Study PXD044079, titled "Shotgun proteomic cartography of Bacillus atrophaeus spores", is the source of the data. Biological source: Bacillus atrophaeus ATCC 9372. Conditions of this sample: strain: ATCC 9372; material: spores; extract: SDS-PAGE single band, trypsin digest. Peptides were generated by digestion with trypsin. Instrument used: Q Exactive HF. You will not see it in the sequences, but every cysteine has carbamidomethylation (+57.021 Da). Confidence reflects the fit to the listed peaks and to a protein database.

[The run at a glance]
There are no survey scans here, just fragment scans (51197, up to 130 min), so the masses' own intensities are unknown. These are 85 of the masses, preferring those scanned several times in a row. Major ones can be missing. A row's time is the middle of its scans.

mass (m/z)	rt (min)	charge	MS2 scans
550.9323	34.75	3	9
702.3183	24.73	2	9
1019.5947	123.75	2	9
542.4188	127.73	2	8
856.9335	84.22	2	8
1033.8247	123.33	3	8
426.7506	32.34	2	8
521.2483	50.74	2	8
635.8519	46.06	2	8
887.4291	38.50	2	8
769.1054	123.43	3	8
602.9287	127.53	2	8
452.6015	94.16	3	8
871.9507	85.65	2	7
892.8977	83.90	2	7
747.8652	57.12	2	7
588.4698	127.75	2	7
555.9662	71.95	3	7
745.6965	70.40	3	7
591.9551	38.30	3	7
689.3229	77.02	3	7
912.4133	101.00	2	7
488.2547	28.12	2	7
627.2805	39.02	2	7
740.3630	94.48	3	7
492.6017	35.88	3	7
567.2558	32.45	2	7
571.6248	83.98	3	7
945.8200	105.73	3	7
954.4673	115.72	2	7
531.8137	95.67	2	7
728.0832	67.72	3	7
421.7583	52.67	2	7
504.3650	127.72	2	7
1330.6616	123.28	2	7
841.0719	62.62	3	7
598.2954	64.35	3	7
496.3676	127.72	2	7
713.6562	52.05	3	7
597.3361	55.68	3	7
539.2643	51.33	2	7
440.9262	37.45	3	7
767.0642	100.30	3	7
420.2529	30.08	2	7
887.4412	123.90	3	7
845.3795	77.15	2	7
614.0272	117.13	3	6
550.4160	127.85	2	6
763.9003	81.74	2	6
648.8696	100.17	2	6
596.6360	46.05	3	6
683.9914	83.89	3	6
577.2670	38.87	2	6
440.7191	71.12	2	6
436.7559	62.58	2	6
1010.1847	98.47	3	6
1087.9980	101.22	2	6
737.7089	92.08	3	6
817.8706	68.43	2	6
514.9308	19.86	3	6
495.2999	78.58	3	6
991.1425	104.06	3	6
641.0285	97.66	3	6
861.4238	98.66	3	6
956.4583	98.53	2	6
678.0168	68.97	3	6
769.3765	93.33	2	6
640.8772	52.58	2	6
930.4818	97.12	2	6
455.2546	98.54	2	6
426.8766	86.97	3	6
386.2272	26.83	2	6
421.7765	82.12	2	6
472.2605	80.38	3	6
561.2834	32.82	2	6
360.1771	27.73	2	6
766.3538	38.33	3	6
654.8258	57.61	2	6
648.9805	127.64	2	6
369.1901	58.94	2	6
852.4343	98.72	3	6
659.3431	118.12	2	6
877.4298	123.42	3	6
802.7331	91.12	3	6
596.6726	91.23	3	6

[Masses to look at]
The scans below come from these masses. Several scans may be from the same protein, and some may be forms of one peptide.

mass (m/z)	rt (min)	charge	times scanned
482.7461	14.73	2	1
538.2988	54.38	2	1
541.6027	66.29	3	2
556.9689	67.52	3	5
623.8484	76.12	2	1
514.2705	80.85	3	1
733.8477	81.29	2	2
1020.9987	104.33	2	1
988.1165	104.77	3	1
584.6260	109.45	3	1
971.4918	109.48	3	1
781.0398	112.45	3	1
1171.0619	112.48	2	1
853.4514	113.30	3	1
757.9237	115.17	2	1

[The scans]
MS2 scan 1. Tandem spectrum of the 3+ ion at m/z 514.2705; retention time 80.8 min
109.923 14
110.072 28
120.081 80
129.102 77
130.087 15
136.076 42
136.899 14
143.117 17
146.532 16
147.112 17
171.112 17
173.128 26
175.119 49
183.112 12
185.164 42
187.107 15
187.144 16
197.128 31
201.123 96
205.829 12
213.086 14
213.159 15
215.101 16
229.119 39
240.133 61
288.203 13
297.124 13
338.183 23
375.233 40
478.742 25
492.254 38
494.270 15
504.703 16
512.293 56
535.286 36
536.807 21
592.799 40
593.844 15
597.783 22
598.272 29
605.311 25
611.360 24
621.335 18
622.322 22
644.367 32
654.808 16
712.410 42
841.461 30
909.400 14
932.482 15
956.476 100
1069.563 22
What each peak is: 175.12 is y1 +R, 288.20 is y2 +I, 375.23 is y3 +S, 512.29 is y4 +H, 611.36 is y5 +V, 712.41 is y6 +T, 841.46 is y7 +E, 956.48 is y8 +D, 478.74 is y8(2+), 1069.56 is y9 +I, 535.29 is y9(2+), 592.80 is y10(2+) +D, 240.13 is b3-H2O, 338.18 is TVH internal, 110.07 is imm(H)
Candidate: GSIVDIDETVHSIR - 99%

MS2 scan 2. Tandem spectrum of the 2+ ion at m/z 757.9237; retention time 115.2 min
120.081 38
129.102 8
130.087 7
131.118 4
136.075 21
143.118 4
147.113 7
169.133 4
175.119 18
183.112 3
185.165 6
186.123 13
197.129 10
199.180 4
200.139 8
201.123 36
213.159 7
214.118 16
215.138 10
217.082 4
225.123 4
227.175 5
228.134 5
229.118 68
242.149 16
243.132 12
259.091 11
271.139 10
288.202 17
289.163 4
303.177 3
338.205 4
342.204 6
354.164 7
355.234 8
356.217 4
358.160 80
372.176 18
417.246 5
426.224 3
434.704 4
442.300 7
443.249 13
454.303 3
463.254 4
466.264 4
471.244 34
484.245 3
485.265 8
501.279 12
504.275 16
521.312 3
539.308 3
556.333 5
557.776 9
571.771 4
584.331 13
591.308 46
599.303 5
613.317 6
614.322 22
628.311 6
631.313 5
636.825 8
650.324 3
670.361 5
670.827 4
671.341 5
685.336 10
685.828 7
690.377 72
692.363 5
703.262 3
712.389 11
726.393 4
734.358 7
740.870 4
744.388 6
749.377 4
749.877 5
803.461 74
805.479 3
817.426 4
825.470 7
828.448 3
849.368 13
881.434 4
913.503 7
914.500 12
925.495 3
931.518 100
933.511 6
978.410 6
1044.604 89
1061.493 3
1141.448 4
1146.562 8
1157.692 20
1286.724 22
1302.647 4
What each peak is: 175.12 is y1 +R, 288.20 is y2 +L, 417.25 is y3 +E, 504.28 is y4 +S, 591.31 is y5 +S, 690.38 is y6 +V, 803.46 is y7 +I, 931.52 is y8 +Q, 466.26 is y8(2+), 1044.60 is y9 +L, 1157.69 is y10 +I, 1286.72 is y11 +E, 229.12 is b2 +VE, 358.16 is b3 +E, 471.24 is b4 +I, 584.33 is b5 +L, 712.39 is b6 +Q, 825.47 is b7 +I, 913.50 is y8-H2O, 914.50 is y8-NH3, 201.12 is a2, 443.25 is a4, 556.33 is a5, 185.17 is IV-CO internal, 199.18 is IL-CO internal, 213.16 is IV internal, 215.14 is EI-CO internal, 217.08 is SE internal, 225.12 is EI-H2O internal, 227.18 is IL internal, 242.15 is LQ internal, 243.13 is EI internal, 259.09 is EE internal, 338.21 is EIL-H2O internal, 354.16 is EEI-H2O internal, 355.23 is ILQ internal, 356.22 is EIL internal, 372.18 is EEI internal, 454.30 is LQIV internal
Candidate: VEEILQIVSSELR - 99%

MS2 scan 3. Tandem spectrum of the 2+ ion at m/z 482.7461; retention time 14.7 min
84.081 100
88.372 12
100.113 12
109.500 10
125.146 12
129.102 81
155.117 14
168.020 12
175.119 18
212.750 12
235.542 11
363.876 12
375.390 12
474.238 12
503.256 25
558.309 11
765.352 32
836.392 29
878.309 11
What each peak is: 175.12 is y1 +R, 503.26 is y4 +QAE, 765.35 is y6 +FD, 836.39 is y7 +A, 474.24 is parent-NH3(2+), 84.08 is imm(K-NH3)
Candidate: KAFDQAER - 99%

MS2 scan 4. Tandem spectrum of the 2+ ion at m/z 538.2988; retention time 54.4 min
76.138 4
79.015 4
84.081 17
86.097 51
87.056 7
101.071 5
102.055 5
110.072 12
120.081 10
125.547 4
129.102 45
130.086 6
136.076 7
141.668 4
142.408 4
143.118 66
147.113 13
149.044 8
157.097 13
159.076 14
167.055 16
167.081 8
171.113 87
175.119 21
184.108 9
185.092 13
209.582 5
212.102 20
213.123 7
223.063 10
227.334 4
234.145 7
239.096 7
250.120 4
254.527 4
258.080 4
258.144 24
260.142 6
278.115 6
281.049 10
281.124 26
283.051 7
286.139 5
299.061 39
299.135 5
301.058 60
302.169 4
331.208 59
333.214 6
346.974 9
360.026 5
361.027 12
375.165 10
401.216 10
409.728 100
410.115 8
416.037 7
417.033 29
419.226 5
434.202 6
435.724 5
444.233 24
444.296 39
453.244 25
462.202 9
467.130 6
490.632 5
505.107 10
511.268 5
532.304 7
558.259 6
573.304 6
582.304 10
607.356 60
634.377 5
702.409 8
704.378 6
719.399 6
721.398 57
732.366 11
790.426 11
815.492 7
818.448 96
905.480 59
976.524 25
What each peak is: 175.12 is y1 +R, 331.21 is y3 +GV, 444.30 is y4 +I, 607.36 is y5 +Y, 721.40 is y6 +N, 818.45 is y7 +P, 409.73 is y7(2+), 905.48 is y8 +S, 453.24 is y8(2+), 976.52 is y9 +A, 171.11 is b2 +VA, 258.14 is b3 +S, 704.38 is y6-NH3, 401.22 is y7-NH3(2+), 143.12 is a2, 129.10 is GV-CO internal, 157.10 is GV internal, 159.08 is AS internal, 167.08 is SP-H2O internal, 184.11 is PN-CO internal, 185.09 is SP internal, 212.10 is PN internal, 250.12 is NY-CO internal, 278.12 is NY internal, 281.12 is SPN-H2O internal, 299.14 is SPN internal, 375.17 is PNY internal, 86.10 is imm(L/I), 87.06 is imm(N), 136.08 is imm(Y)
Candidate: VASPNYIGVR - 99%
Likely also present: M(+15.99)IHLAPNTSSTIVSK, 3+, precursor 538.96. Ions: 147.11 is y1, 234.15 is y2, 333.21 is y3, 511.27 is b4, 582.30 is b5, 634.38 is y6

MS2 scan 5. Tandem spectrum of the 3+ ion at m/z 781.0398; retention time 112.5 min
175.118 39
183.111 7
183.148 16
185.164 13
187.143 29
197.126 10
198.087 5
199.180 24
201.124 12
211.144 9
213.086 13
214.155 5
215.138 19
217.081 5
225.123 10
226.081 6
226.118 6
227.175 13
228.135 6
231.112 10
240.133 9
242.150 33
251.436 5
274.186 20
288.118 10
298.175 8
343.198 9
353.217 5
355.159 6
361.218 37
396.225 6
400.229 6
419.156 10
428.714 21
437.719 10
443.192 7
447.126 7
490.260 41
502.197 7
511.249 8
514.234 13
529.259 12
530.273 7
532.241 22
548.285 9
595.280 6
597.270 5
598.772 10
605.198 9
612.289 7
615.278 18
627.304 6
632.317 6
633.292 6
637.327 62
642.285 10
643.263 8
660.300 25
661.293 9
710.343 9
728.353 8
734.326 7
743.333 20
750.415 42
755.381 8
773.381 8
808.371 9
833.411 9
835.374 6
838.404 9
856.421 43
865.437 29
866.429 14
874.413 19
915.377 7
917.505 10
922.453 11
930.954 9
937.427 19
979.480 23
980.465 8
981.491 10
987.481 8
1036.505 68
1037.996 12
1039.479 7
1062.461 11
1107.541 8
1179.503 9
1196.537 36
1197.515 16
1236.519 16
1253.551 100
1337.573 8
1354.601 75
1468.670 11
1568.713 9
What each peak is: 175.12 is y1 +R, 274.19 is y2 +V, 361.22 is y3 +S, 490.26 is y4 +E, 637.33 is y5 +F, 750.42 is y6 +L, 865.44 is y7 +D, 979.48 is y8 +N, 1036.51 is y9 +G, 1196.54 is y10 +C, 598.77 is y10(2+), 1253.55 is y11 +G, 1354.60 is y12 +T, 242.15 is b2 +IQ, 343.20 is b3 +T, 529.26 is b5 +AD, 660.30 is b6 +M, 773.38 is b7 +I, 1179.50 is y10-NH3, 1236.52 is y11-NH3, 1337.57 is y12-NH3, 225.12 is b2-NH3, 396.23 is b4-H2O, 511.25 is b5-H2O, 642.29 is b6-H2O, 856.42 is b8-H2O, 214.16 is a2, 187.14 is IT-CO internal, 197.13 is IT-H2O internal, 215.14 is IT internal, 217.08 is ES internal, 288.12 is TAD internal, 419.16 is TADM internal, 447.13 is CGND internal
Candidate: IQTADMITITGCGNDLFESVR - 90%

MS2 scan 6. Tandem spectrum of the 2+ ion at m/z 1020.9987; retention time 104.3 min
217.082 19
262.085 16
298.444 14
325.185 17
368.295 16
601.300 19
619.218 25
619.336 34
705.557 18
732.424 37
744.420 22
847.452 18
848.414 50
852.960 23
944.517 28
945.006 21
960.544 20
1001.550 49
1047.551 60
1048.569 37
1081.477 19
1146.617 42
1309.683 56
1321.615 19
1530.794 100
What each peak is: 619.34 is y6, 732.42 is y7 +I, 847.45 is y8 +D, 960.54 is y9 +L, 1047.55 is y10 +S, 1146.62 is y11 +V, 1309.68 is y12 +Y, 262.09 is b2 +M(+15.99)N, 619.22 is b5 +NNE, 1081.48 is b9
Candidate: M(+15.99)NNNELYVSLDIGTSNIK - 99%

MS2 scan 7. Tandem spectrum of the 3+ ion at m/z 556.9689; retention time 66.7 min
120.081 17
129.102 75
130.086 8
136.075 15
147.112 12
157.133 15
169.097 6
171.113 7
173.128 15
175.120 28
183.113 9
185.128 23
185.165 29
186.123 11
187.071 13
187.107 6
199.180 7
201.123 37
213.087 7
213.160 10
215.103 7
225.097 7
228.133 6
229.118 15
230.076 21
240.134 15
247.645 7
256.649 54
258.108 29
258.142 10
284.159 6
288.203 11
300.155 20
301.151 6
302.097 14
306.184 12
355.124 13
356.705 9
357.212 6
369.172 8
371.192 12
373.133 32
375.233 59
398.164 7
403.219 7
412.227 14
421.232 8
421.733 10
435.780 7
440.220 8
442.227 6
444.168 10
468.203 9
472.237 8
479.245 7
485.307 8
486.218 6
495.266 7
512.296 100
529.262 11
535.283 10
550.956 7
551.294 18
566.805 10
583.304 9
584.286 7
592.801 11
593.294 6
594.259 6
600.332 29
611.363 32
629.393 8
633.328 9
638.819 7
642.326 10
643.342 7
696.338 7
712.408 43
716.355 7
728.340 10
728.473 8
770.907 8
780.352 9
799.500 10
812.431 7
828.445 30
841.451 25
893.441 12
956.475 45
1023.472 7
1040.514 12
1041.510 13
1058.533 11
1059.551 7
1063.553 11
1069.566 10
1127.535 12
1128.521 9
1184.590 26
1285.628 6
Compared with scan 1, this peptide measures about 128.10 Da heavier. Shared peaks include that scan's y4, y5, y6, y7, y8, y9, y9(2+) and y10(2+).
What each peak is: 175.12 is y1 +R, 288.20 is y2 +I, 375.23 is y3 +S, 512.30 is y4 +H, 256.65 is y4(2+), 611.36 is y5 +V, 306.18 is y5(2+), 712.41 is y6 +T, 356.71 is y6(2+), 841.45 is y7 +E, 421.23 is y7(2+), 956.48 is y8 +D, 1069.57 is y9 +I, 535.28 is y9(2+), 1184.59 is y10 +D, 592.80 is y10(2+), 642.33 is y11(2+) +V, 770.91 is y14(2+) +GSI, 186.12 is b2 +KG, 485.31 is b5 +SIV, 600.33 is b6 +D, 357.21 is b7(2+) +I, 828.45 is b8 +D, 479.25 is b9(2+) +E, 1058.53 is b10 +T, 495.27 is y4-NH3, 247.65 is y4-H2O(2+), 412.23 is y7-H2O(2+), 584.29 is y10-NH3(2+), 633.33 is y11-H2O(2+), 169.10 is b2-NH3, 583.30 is b6-NH3, 1040.51 is b10-H2O, 1041.51 is b10-NH3, 638.82 is b12-H2O(2+), 550.96 is parent-H2O(3+), 551.29 is parent-NH3(3+), 173.13 is SI-CO internal, 183.11 is SI-H2O internal, 185.17 is IV-CO internal, 187.11 is VD-CO internal, 201.12 is SI internal, 213.16 is IV internal, 215.10 is VD internal, 225.10 is HS internal, 229.12 is DI internal, 240.13 is GSI-H2O internal, 258.14 is GSI internal
Candidate: KGSIVDIDETVHSIR - 99%

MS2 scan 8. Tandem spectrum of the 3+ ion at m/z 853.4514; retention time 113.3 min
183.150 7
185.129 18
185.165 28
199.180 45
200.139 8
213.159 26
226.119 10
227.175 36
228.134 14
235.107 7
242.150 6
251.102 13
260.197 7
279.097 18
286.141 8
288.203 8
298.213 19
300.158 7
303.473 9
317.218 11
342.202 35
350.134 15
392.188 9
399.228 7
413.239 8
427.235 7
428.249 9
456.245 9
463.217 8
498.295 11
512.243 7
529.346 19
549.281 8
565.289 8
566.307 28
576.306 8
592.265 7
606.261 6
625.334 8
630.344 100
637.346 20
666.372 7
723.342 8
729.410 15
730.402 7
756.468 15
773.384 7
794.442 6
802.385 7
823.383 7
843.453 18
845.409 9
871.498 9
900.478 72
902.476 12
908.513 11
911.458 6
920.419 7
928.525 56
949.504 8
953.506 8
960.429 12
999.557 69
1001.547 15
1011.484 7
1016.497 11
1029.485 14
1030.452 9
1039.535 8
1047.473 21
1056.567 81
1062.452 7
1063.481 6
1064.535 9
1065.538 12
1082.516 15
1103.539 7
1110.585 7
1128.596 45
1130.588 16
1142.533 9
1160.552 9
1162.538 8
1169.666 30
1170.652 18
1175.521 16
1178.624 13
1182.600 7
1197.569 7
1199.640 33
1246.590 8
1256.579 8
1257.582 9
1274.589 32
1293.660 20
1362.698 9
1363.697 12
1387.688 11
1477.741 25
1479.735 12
What each peak is: 260.20 is y2 +IK, 317.22 is y3 +G, 630.34 is y6 +PSE, 729.41 is y7 +V, 843.45 is y8 +N, 900.48 is y9 +G, 999.56 is y10 +V, 1056.57 is y11 +G, 1169.67 is y12 +I, 213.16 is b2 +VI, 498.30 is b5 +VGE, 845.41 is b8 +MTD, 960.43 is b9 +D, 1047.47 is b10 +S, 1160.55 is b11 +L, 1274.59 is b12 +N, 1387.69 is b13 +I, 428.25 is y4-H2O, 1039.54 is y11-NH3, 1142.53 is b11-H2O, 1256.58 is b12-H2O, 1257.58 is b12-NH3, 185.17 is a2, 1246.59 is a12, 286.14 is VGE internal, 300.16 is EGI internal
Candidate: VIVGEMTDDSLNIIGVGNVPSEGIK at M+2 - 99%

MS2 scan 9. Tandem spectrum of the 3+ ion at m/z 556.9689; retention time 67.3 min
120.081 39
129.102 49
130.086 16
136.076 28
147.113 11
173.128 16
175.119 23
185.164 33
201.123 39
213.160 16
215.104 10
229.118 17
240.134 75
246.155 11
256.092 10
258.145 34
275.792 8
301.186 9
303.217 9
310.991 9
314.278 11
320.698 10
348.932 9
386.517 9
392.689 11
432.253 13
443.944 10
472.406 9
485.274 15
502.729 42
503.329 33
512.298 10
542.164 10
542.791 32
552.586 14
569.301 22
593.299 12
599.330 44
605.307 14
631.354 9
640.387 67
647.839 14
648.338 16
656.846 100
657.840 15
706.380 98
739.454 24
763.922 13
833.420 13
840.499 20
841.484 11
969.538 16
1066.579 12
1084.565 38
Compared with scan 1, this peptide measures about 128.10 Da heavier. Shifted by that mass: scan 1's y1 to 303.22 (y2 here), y3 to 503.33 (y4 here), y4 to 640.39 (y5 here), y5 to 739.45 (y6 here), y6 to 840.50 (y7 here).
What each peak is: 147.11 is y1 +K, 303.22 is y2 +R, 503.33 is y4 +SI, 640.39 is y5 +H, 320.70 is y5(2+), 739.45 is y6 +V, 840.50 is y7 +T, 969.54 is y8 +E, 485.27 is y8(2+), 1084.57 is y9 +D, 542.79 is y9(2+), 599.33 is y10(2+) +I, 656.85 is y11(2+) +D, 706.38 is y12(2+) +V, 258.15 is b3 +GSI, 129.10 is y1-H2O, 130.09 is y1-NH3, 647.84 is y11-H2O(2+), 648.34 is y11-NH3(2+), 240.13 is b3-H2O, 173.13 is SI-CO internal, 185.16 is IV-CO internal, 201.12 is SI internal, 213.16 is IV internal, 215.10 is VD internal, 229.12 is DI internal
Candidate: GSIVDIDETVHSIRK - 99%

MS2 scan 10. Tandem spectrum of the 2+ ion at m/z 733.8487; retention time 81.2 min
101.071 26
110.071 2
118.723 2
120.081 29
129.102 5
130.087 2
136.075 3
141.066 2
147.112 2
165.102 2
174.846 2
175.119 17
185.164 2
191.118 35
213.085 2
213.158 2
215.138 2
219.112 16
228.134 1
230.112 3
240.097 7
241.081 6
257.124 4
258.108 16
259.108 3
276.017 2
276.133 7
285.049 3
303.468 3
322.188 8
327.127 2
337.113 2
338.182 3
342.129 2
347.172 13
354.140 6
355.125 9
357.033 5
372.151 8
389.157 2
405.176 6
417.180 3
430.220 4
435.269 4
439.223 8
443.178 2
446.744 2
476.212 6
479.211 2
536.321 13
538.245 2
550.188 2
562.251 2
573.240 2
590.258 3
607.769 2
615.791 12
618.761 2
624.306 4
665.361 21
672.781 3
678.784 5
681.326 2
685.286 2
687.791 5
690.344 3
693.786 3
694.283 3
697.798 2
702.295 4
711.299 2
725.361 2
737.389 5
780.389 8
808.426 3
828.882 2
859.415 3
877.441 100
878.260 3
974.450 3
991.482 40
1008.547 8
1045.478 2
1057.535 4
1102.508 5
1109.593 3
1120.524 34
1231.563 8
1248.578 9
What each peak is: 175.12 is y1 +R, 322.19 is y2 +F, 435.27 is y3 +I, 536.32 is y4 +T, 665.36 is y5 +E, 780.39 is y6 +D, 877.44 is y7 +P, 439.22 is y7(2+), 991.48 is y8 +N, 1120.52 is y9 +E, 1248.58 is y10 +Q, 219.11 is b2 +AF, 347.17 is b3 +Q, 476.21 is b4 +E, 590.26 is b5 +N, 430.22 is y7-H2O(2+), 974.45 is y8-NH3, 1102.51 is y9-H2O, 1231.56 is y10-NH3, 615.79 is y10-H2O(2+), 191.12 is a2, 213.09 is PD internal, 215.14 is TI internal, 230.11 is QE-CO internal, 240.10 is QE-H2O internal, 258.11 is QE internal, 276.13 is FQ internal, 327.13 is NPD internal, 342.13 is PDE internal, 354.14 is QEN-H2O internal, 372.15 is QEN internal, 405.18 is FQE internal, 443.18 is PDET internal, 101.07 is imm(Q), 120.08 is imm(F)
Candidate: AFQENPDETIFR - 99%

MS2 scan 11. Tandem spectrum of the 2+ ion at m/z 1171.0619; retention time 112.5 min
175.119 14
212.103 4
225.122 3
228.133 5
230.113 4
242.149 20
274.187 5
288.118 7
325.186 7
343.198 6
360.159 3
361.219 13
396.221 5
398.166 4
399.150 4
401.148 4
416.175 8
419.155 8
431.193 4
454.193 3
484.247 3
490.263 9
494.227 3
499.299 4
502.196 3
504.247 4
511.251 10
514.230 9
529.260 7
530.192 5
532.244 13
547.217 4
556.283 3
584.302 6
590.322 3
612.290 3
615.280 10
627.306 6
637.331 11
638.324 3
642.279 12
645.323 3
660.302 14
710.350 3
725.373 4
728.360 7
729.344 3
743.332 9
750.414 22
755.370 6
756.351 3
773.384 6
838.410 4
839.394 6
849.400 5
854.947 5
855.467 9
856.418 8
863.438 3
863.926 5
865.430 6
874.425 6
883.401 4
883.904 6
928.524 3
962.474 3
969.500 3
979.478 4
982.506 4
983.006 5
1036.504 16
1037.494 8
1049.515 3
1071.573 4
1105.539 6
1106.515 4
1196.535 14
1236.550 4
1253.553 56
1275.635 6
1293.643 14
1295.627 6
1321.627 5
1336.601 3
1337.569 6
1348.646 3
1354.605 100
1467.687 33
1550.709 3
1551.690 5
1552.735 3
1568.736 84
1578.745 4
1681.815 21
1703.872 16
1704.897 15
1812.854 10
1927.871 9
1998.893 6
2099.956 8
The same neutral mass as scan 5, at another charge and at about the same time. The peaks in common include that scan's y5, y6, y7, y8, y9, y10, y11 and y12.
What each peak is: 175.12 is y1 +R, 274.19 is y2 +V, 361.22 is y3 +S, 490.26 is y4 +E, 637.33 is y5 +F, 750.41 is y6 +L, 865.43 is y7 +D, 979.48 is y8 +N, 1036.50 is y9 +G, 1196.54 is y10 +C, 1253.55 is y11 +G, 1354.61 is y12 +T, 1467.69 is y13 +I, 1568.74 is y14 +T, 1681.82 is y15 +I, 1812.85 is y16 +M, 1927.87 is y17 +D, 2099.96 is y19 +TA, 242.15 is b2 +IQ, 343.20 is b3 +T, 529.26 is b5 +AD, 660.30 is b6 +M, 773.38 is b7 +I, 874.43 is b8 +T, 1336.60 is y12-H2O, 1337.57 is y12-NH3, 1550.71 is y14-H2O, 1551.69 is y14-NH3, 225.12 is b2-NH3, 325.19 is b3-H2O, 396.22 is b4-H2O, 511.25 is b5-H2O, 755.37 is b7-H2O, 756.35 is b7-NH3, 856.42 is b8-H2O, 969.50 is b9-H2O, 212.10 is QT-H2O internal, 230.11 is QT internal, 288.12 is TAD internal, 360.16 is DMI internal, 416.18 is QTAD internal, 431.19 is ADMI internal
Candidate: IQTADMITITGCGNDLFESVR - 99%

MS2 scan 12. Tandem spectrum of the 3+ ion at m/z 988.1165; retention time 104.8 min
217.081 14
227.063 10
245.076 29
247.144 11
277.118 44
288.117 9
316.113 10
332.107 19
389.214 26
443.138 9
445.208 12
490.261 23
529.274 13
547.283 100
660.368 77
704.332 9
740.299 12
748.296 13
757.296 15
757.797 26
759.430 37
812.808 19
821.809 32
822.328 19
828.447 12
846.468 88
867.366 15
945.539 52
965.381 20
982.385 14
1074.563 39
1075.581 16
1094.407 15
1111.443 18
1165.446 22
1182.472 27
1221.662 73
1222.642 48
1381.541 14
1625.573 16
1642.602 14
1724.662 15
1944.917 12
What each peak is: 389.21 is y3 +NQK, 490.26 is y4 +T, 547.28 is y5 +G, 660.37 is y6 +I, 759.43 is y7 +V, 846.47 is y8 +S, 945.54 is y9 +V, 1074.56 is y10 +E, 1221.66 is y11 +F, 867.37 is b7, 1111.44 is b9 +DE, 1182.47 is b10 +A, 757.30 is b13(2+) +SED, 1642.60 is b14 +E, 821.81 is b14(2+), 529.27 is y5-H2O, 828.45 is y8-H2O, 965.38 is b8-NH3, 1094.41 is b9-NH3, 1165.45 is b10-NH3, 1381.54 is b12-NH3, 748.30 is b13-H2O(2+), 1625.57 is b14-NH3, 812.81 is b14-H2O(2+), 1724.66 is b15-NH3, 217.08 is SE internal, 245.08 is DE internal, 247.14 is VF internal, 277.12 is FE internal, 288.12 is EAS internal, 316.11 is DEA internal, 332.11 is SED internal, 757.80 is b13(2+)+i
Candidate: QFGHAYYDEASEDEVFEVSVIGTNQK - 99%

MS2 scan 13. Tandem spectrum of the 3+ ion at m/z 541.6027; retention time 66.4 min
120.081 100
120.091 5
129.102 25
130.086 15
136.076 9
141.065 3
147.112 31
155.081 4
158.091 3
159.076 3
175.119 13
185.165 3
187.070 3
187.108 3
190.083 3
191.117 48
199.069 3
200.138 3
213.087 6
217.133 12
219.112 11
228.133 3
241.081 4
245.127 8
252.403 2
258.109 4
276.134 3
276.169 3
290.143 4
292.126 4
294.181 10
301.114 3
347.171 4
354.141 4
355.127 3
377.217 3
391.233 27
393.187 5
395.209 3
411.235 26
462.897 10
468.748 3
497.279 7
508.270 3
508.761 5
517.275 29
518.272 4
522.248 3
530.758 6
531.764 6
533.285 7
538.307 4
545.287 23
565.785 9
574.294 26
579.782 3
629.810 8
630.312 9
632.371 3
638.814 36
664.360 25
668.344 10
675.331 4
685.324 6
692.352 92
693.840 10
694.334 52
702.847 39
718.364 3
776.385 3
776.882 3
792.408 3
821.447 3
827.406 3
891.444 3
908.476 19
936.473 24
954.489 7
Relative to scan 10, this peptide measures about 156.10 Da heavier. Shared peaks include that scan's b2, b3 and y1. Moved by the same mass, divided by the ion's charge: scan 10's y5 to 821.45 (y6 here), y6 to 936.47 (y7 here), y7(2+) to 517.28 (y8(2+) here).
What each peak is: 175.12 is y1 +R, 821.45 is y6, 411.24 is y6(2+), 936.47 is y7 +D, 468.75 is y7(2+), 517.28 is y8(2+) +P, 574.29 is y9(2+) +N, 638.81 is y10(2+) +E, 702.85 is y11(2+) +Q, 776.39 is y12(2+) +F, 219.11 is b2 +AF, 347.17 is b3 +Q, 158.09 is y1-NH3, 508.27 is y8-H2O(2+), 508.76 is y8-NH3(2+), 565.79 is y9-NH3(2+), 629.81 is y10-H2O(2+), 630.31 is y10-NH3(2+), 693.84 is y11-H2O(2+), 694.33 is y11-NH3(2+), 191.12 is a2, 213.09 is PD internal, 258.11 is QE internal, 276.13 is FQ internal, 120.08 is imm(F), 776.88 is y12(2+)+i
Candidate: AFQENPDETIFRR - 99%

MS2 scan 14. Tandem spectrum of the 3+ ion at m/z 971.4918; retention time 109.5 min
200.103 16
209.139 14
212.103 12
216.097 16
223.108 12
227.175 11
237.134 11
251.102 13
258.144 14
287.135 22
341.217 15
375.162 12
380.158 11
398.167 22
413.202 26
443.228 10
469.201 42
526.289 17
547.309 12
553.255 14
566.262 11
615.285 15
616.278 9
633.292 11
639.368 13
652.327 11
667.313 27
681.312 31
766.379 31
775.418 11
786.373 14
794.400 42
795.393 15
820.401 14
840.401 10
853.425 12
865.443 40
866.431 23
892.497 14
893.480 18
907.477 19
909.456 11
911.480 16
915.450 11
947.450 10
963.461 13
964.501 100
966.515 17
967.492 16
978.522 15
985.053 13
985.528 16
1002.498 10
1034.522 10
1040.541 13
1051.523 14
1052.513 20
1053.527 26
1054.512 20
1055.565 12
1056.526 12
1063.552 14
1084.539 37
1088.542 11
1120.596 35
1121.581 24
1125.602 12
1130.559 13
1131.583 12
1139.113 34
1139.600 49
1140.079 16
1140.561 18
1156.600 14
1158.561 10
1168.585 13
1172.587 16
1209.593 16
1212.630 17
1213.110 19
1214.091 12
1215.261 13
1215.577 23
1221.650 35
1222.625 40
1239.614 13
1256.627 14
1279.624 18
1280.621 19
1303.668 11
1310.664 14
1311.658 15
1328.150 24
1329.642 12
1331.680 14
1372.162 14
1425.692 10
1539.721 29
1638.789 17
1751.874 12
What each peak is: 553.26 is y4, 681.31 is y5 +Q, 794.40 is y6 +I, 907.48 is y7 +L, 964.50 is y8 +G, 1063.55 is y9 +V, 1120.60 is y10 +G, 1221.65 is y11 +T, 1084.54 is y19(2+), 1222.63 is y21(2+) +YI, 1279.62 is y22(2+) +N, 1328.15 is y23(2+) +P, 258.14 is b3 +VAS, 1172.59 is b11, 1214.09 is y21-NH3(2+), 615.29 is b6-NH3, 1040.54 is b10-NH3, 1051.52 is b20-NH3(2+)
Candidate: VASPNYIGVRDPQYMTGVGLIQFACR - 99%

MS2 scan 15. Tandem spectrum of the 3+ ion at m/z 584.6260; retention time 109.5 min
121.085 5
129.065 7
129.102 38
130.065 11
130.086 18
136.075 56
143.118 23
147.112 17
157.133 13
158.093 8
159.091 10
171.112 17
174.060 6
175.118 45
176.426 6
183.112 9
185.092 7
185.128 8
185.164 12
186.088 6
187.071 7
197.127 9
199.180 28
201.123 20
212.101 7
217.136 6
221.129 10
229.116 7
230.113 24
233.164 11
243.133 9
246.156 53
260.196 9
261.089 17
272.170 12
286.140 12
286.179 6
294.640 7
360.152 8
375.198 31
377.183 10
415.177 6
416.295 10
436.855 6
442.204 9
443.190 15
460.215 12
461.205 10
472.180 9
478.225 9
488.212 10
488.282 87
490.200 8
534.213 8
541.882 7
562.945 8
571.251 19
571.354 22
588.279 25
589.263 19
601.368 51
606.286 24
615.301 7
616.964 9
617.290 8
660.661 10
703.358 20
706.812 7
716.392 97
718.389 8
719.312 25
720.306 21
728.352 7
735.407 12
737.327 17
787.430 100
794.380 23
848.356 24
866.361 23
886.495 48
What each peak is: 175.12 is y1 +R, 246.16 is y2 +A, 375.20 is y3 +E, 488.28 is y4 +I, 601.37 is y5 +I, 716.39 is y6 +D, 787.43 is y7 +A, 886.50 is y8 +V, 230.11 is b2 +QT, 377.18 is b3 +F, 478.23 is b4 +T, 606.29 is b5 +Q, 737.33 is b6 +M, 866.36 is b7 +E, 158.09 is y1-NH3, 212.10 is b2-H2O, 360.15 is b3-NH3, 460.22 is b4-H2O, 461.21 is b4-NH3, 588.28 is b5-H2O, 589.26 is b5-NH3, 719.31 is b6-H2O, 720.31 is b6-NH3, 848.36 is b7-H2O, 143.12 is VA-CO internal, 171.11 is VA internal, 187.07 is AD internal, 201.12 is EV-CO internal, 229.12 is EV internal, 243.13 is IE internal, 261.09 is ME internal, 286.14 is VAD internal
Candidate: QTFTQMEVADIIEAR - 99%

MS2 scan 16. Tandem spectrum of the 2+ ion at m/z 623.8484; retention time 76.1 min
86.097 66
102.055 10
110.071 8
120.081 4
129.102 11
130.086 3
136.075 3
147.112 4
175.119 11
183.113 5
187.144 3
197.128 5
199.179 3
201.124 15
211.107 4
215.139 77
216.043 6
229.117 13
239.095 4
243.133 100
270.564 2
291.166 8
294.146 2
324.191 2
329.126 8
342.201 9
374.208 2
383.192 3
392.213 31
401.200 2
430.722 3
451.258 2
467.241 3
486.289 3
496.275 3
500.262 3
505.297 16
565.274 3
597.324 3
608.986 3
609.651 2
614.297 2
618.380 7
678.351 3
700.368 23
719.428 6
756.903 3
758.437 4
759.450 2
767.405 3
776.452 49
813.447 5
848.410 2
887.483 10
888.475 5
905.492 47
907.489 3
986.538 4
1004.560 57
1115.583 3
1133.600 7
What each peak is: 147.11 is y1 +K, 291.17 is y3 +GS, 392.21 is y4 +T, 505.30 is y5 +I, 618.38 is y6 +L, 719.43 is y7 +T, 776.45 is y8 +G, 905.49 is y9 +E, 1004.56 is y10 +V, 1133.60 is y11 +E, 243.13 is b2 +LE, 342.20 is b3 +V, 129.10 is y1-H2O, 130.09 is y1-NH3, 758.44 is y8-H2O, 887.48 is y9-H2O, 1115.58 is y11-H2O, 324.19 is b3-H2O, 215.14 is a2, 201.12 is EV-CO internal, 211.11 is EV-H2O internal, 229.12 is EV internal, 401.20 is EGTL internal, 86.10 is imm(L/I), 102.06 is imm(E)
Candidate: LEVEGTLITGSK - 99%

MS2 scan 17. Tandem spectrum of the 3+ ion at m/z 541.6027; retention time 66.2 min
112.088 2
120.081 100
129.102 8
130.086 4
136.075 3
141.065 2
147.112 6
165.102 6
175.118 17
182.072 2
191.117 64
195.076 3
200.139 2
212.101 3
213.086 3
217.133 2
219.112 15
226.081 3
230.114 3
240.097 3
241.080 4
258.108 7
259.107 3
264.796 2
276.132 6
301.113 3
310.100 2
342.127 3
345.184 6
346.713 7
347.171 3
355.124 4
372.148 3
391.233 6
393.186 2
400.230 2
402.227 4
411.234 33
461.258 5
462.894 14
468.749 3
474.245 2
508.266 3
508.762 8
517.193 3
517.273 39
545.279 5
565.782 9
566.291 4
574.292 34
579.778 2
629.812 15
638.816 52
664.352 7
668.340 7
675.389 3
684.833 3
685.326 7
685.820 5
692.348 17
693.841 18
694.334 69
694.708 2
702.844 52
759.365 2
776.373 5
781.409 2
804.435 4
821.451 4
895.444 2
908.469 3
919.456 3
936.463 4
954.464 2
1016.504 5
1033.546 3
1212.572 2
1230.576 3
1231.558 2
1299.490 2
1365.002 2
The same precursor as scan 13 and at about the same time. Recurring here: that scan's y1, y6(2+), y7(2+), y8(2+), y9(2+), y10(2+), y11(2+) and y12(2+).
What each peak is: 175.12 is y1 +R, 346.71 is y5(2+), 411.23 is y6(2+) +E, 468.75 is y7(2+) +D, 1033.55 is y8 +P, 517.27 is y8(2+), 574.29 is y9(2+) +N, 638.82 is y10(2+) +E, 702.84 is y11(2+) +Q, 776.37 is y12(2+) +F, 219.11 is b2 +AF, 347.17 is b3 +Q, 461.26 is y3-NH3, 675.39 is y5-NH3, 804.44 is y6-NH3, 402.23 is y6-H2O(2+), 919.46 is y7-NH3, 1016.50 is y8-NH3, 508.27 is y8-H2O(2+), 508.76 is y8-NH3(2+), 565.78 is y9-NH3(2+), 629.81 is y10-H2O(2+), 693.84 is y11-H2O(2+), 694.33 is y11-NH3(2+), 191.12 is a2, 212.10 is NP internal, 213.09 is PD internal, 230.11 is QE-CO internal, 240.10 is QE-H2O internal, 258.11 is QE internal, 276.13 is FQ internal, 342.13 is PDE internal, 372.15 is QEN internal, 112.09 is imm(R-NH3), 120.08 is imm(F)
Candidate: AFQENPDETIFRR - 99%

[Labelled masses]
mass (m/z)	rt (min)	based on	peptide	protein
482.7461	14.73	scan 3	KAFDQAER	ftsA
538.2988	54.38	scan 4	VASPNYIGVR	ftsA
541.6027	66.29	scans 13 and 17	AFQENPDETIFRR	Lysophospholipase (A0ABN3ZIE5)
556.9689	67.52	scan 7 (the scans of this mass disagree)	KGSIVDIDETVHSIR	ftsA
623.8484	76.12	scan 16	LEVEGTLITGSK	ftsA
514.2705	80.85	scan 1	GSIVDIDETVHSIR	ftsA
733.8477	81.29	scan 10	AFQENPDETIFR	Lysophospholipase (A0ABN3ZIE5)
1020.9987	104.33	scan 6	M(+15.99)NNNELYVSLDIGTSNIK	ftsA
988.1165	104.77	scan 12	QFGHAYYDEASEDEVFEVSVIGTNQK	ftsA
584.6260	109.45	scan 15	QTFTQMEVADIIEAR	ftsA
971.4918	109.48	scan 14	VASPNYIGVRDPQYMTGVGLIQFACR	ftsA
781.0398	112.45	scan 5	IQTADMITITGCGNDLFESVR	Lysophospholipase (A0ABN3ZIE5)
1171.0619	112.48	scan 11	IQTADMITITGCGNDLFESVR	Lysophospholipase (A0ABN3ZIE5)
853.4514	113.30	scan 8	VIVGEMTDDSLNIIGVGNVPSEGIK at M+2	ftsA
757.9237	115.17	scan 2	VEEILQIVSSELR	ftsA

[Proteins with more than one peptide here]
- Scans 1, 2, 3, 4, 6, 7, 8, 9, 12, 14, 15 and 16: 12 peptides of Cell division protein FtsA (ftsA, A0ABM5LW25). These scans cover residues 1-66, 152-163, 258-311 and 348-373 of its 437 residues.
- Scans 5, 10, 11, 13 and 17: 3 peptides of Lysophospholipase (BATR1942_20770, A0ABN3ZIE5). These scans cover residues 69-102 of its 212 residues.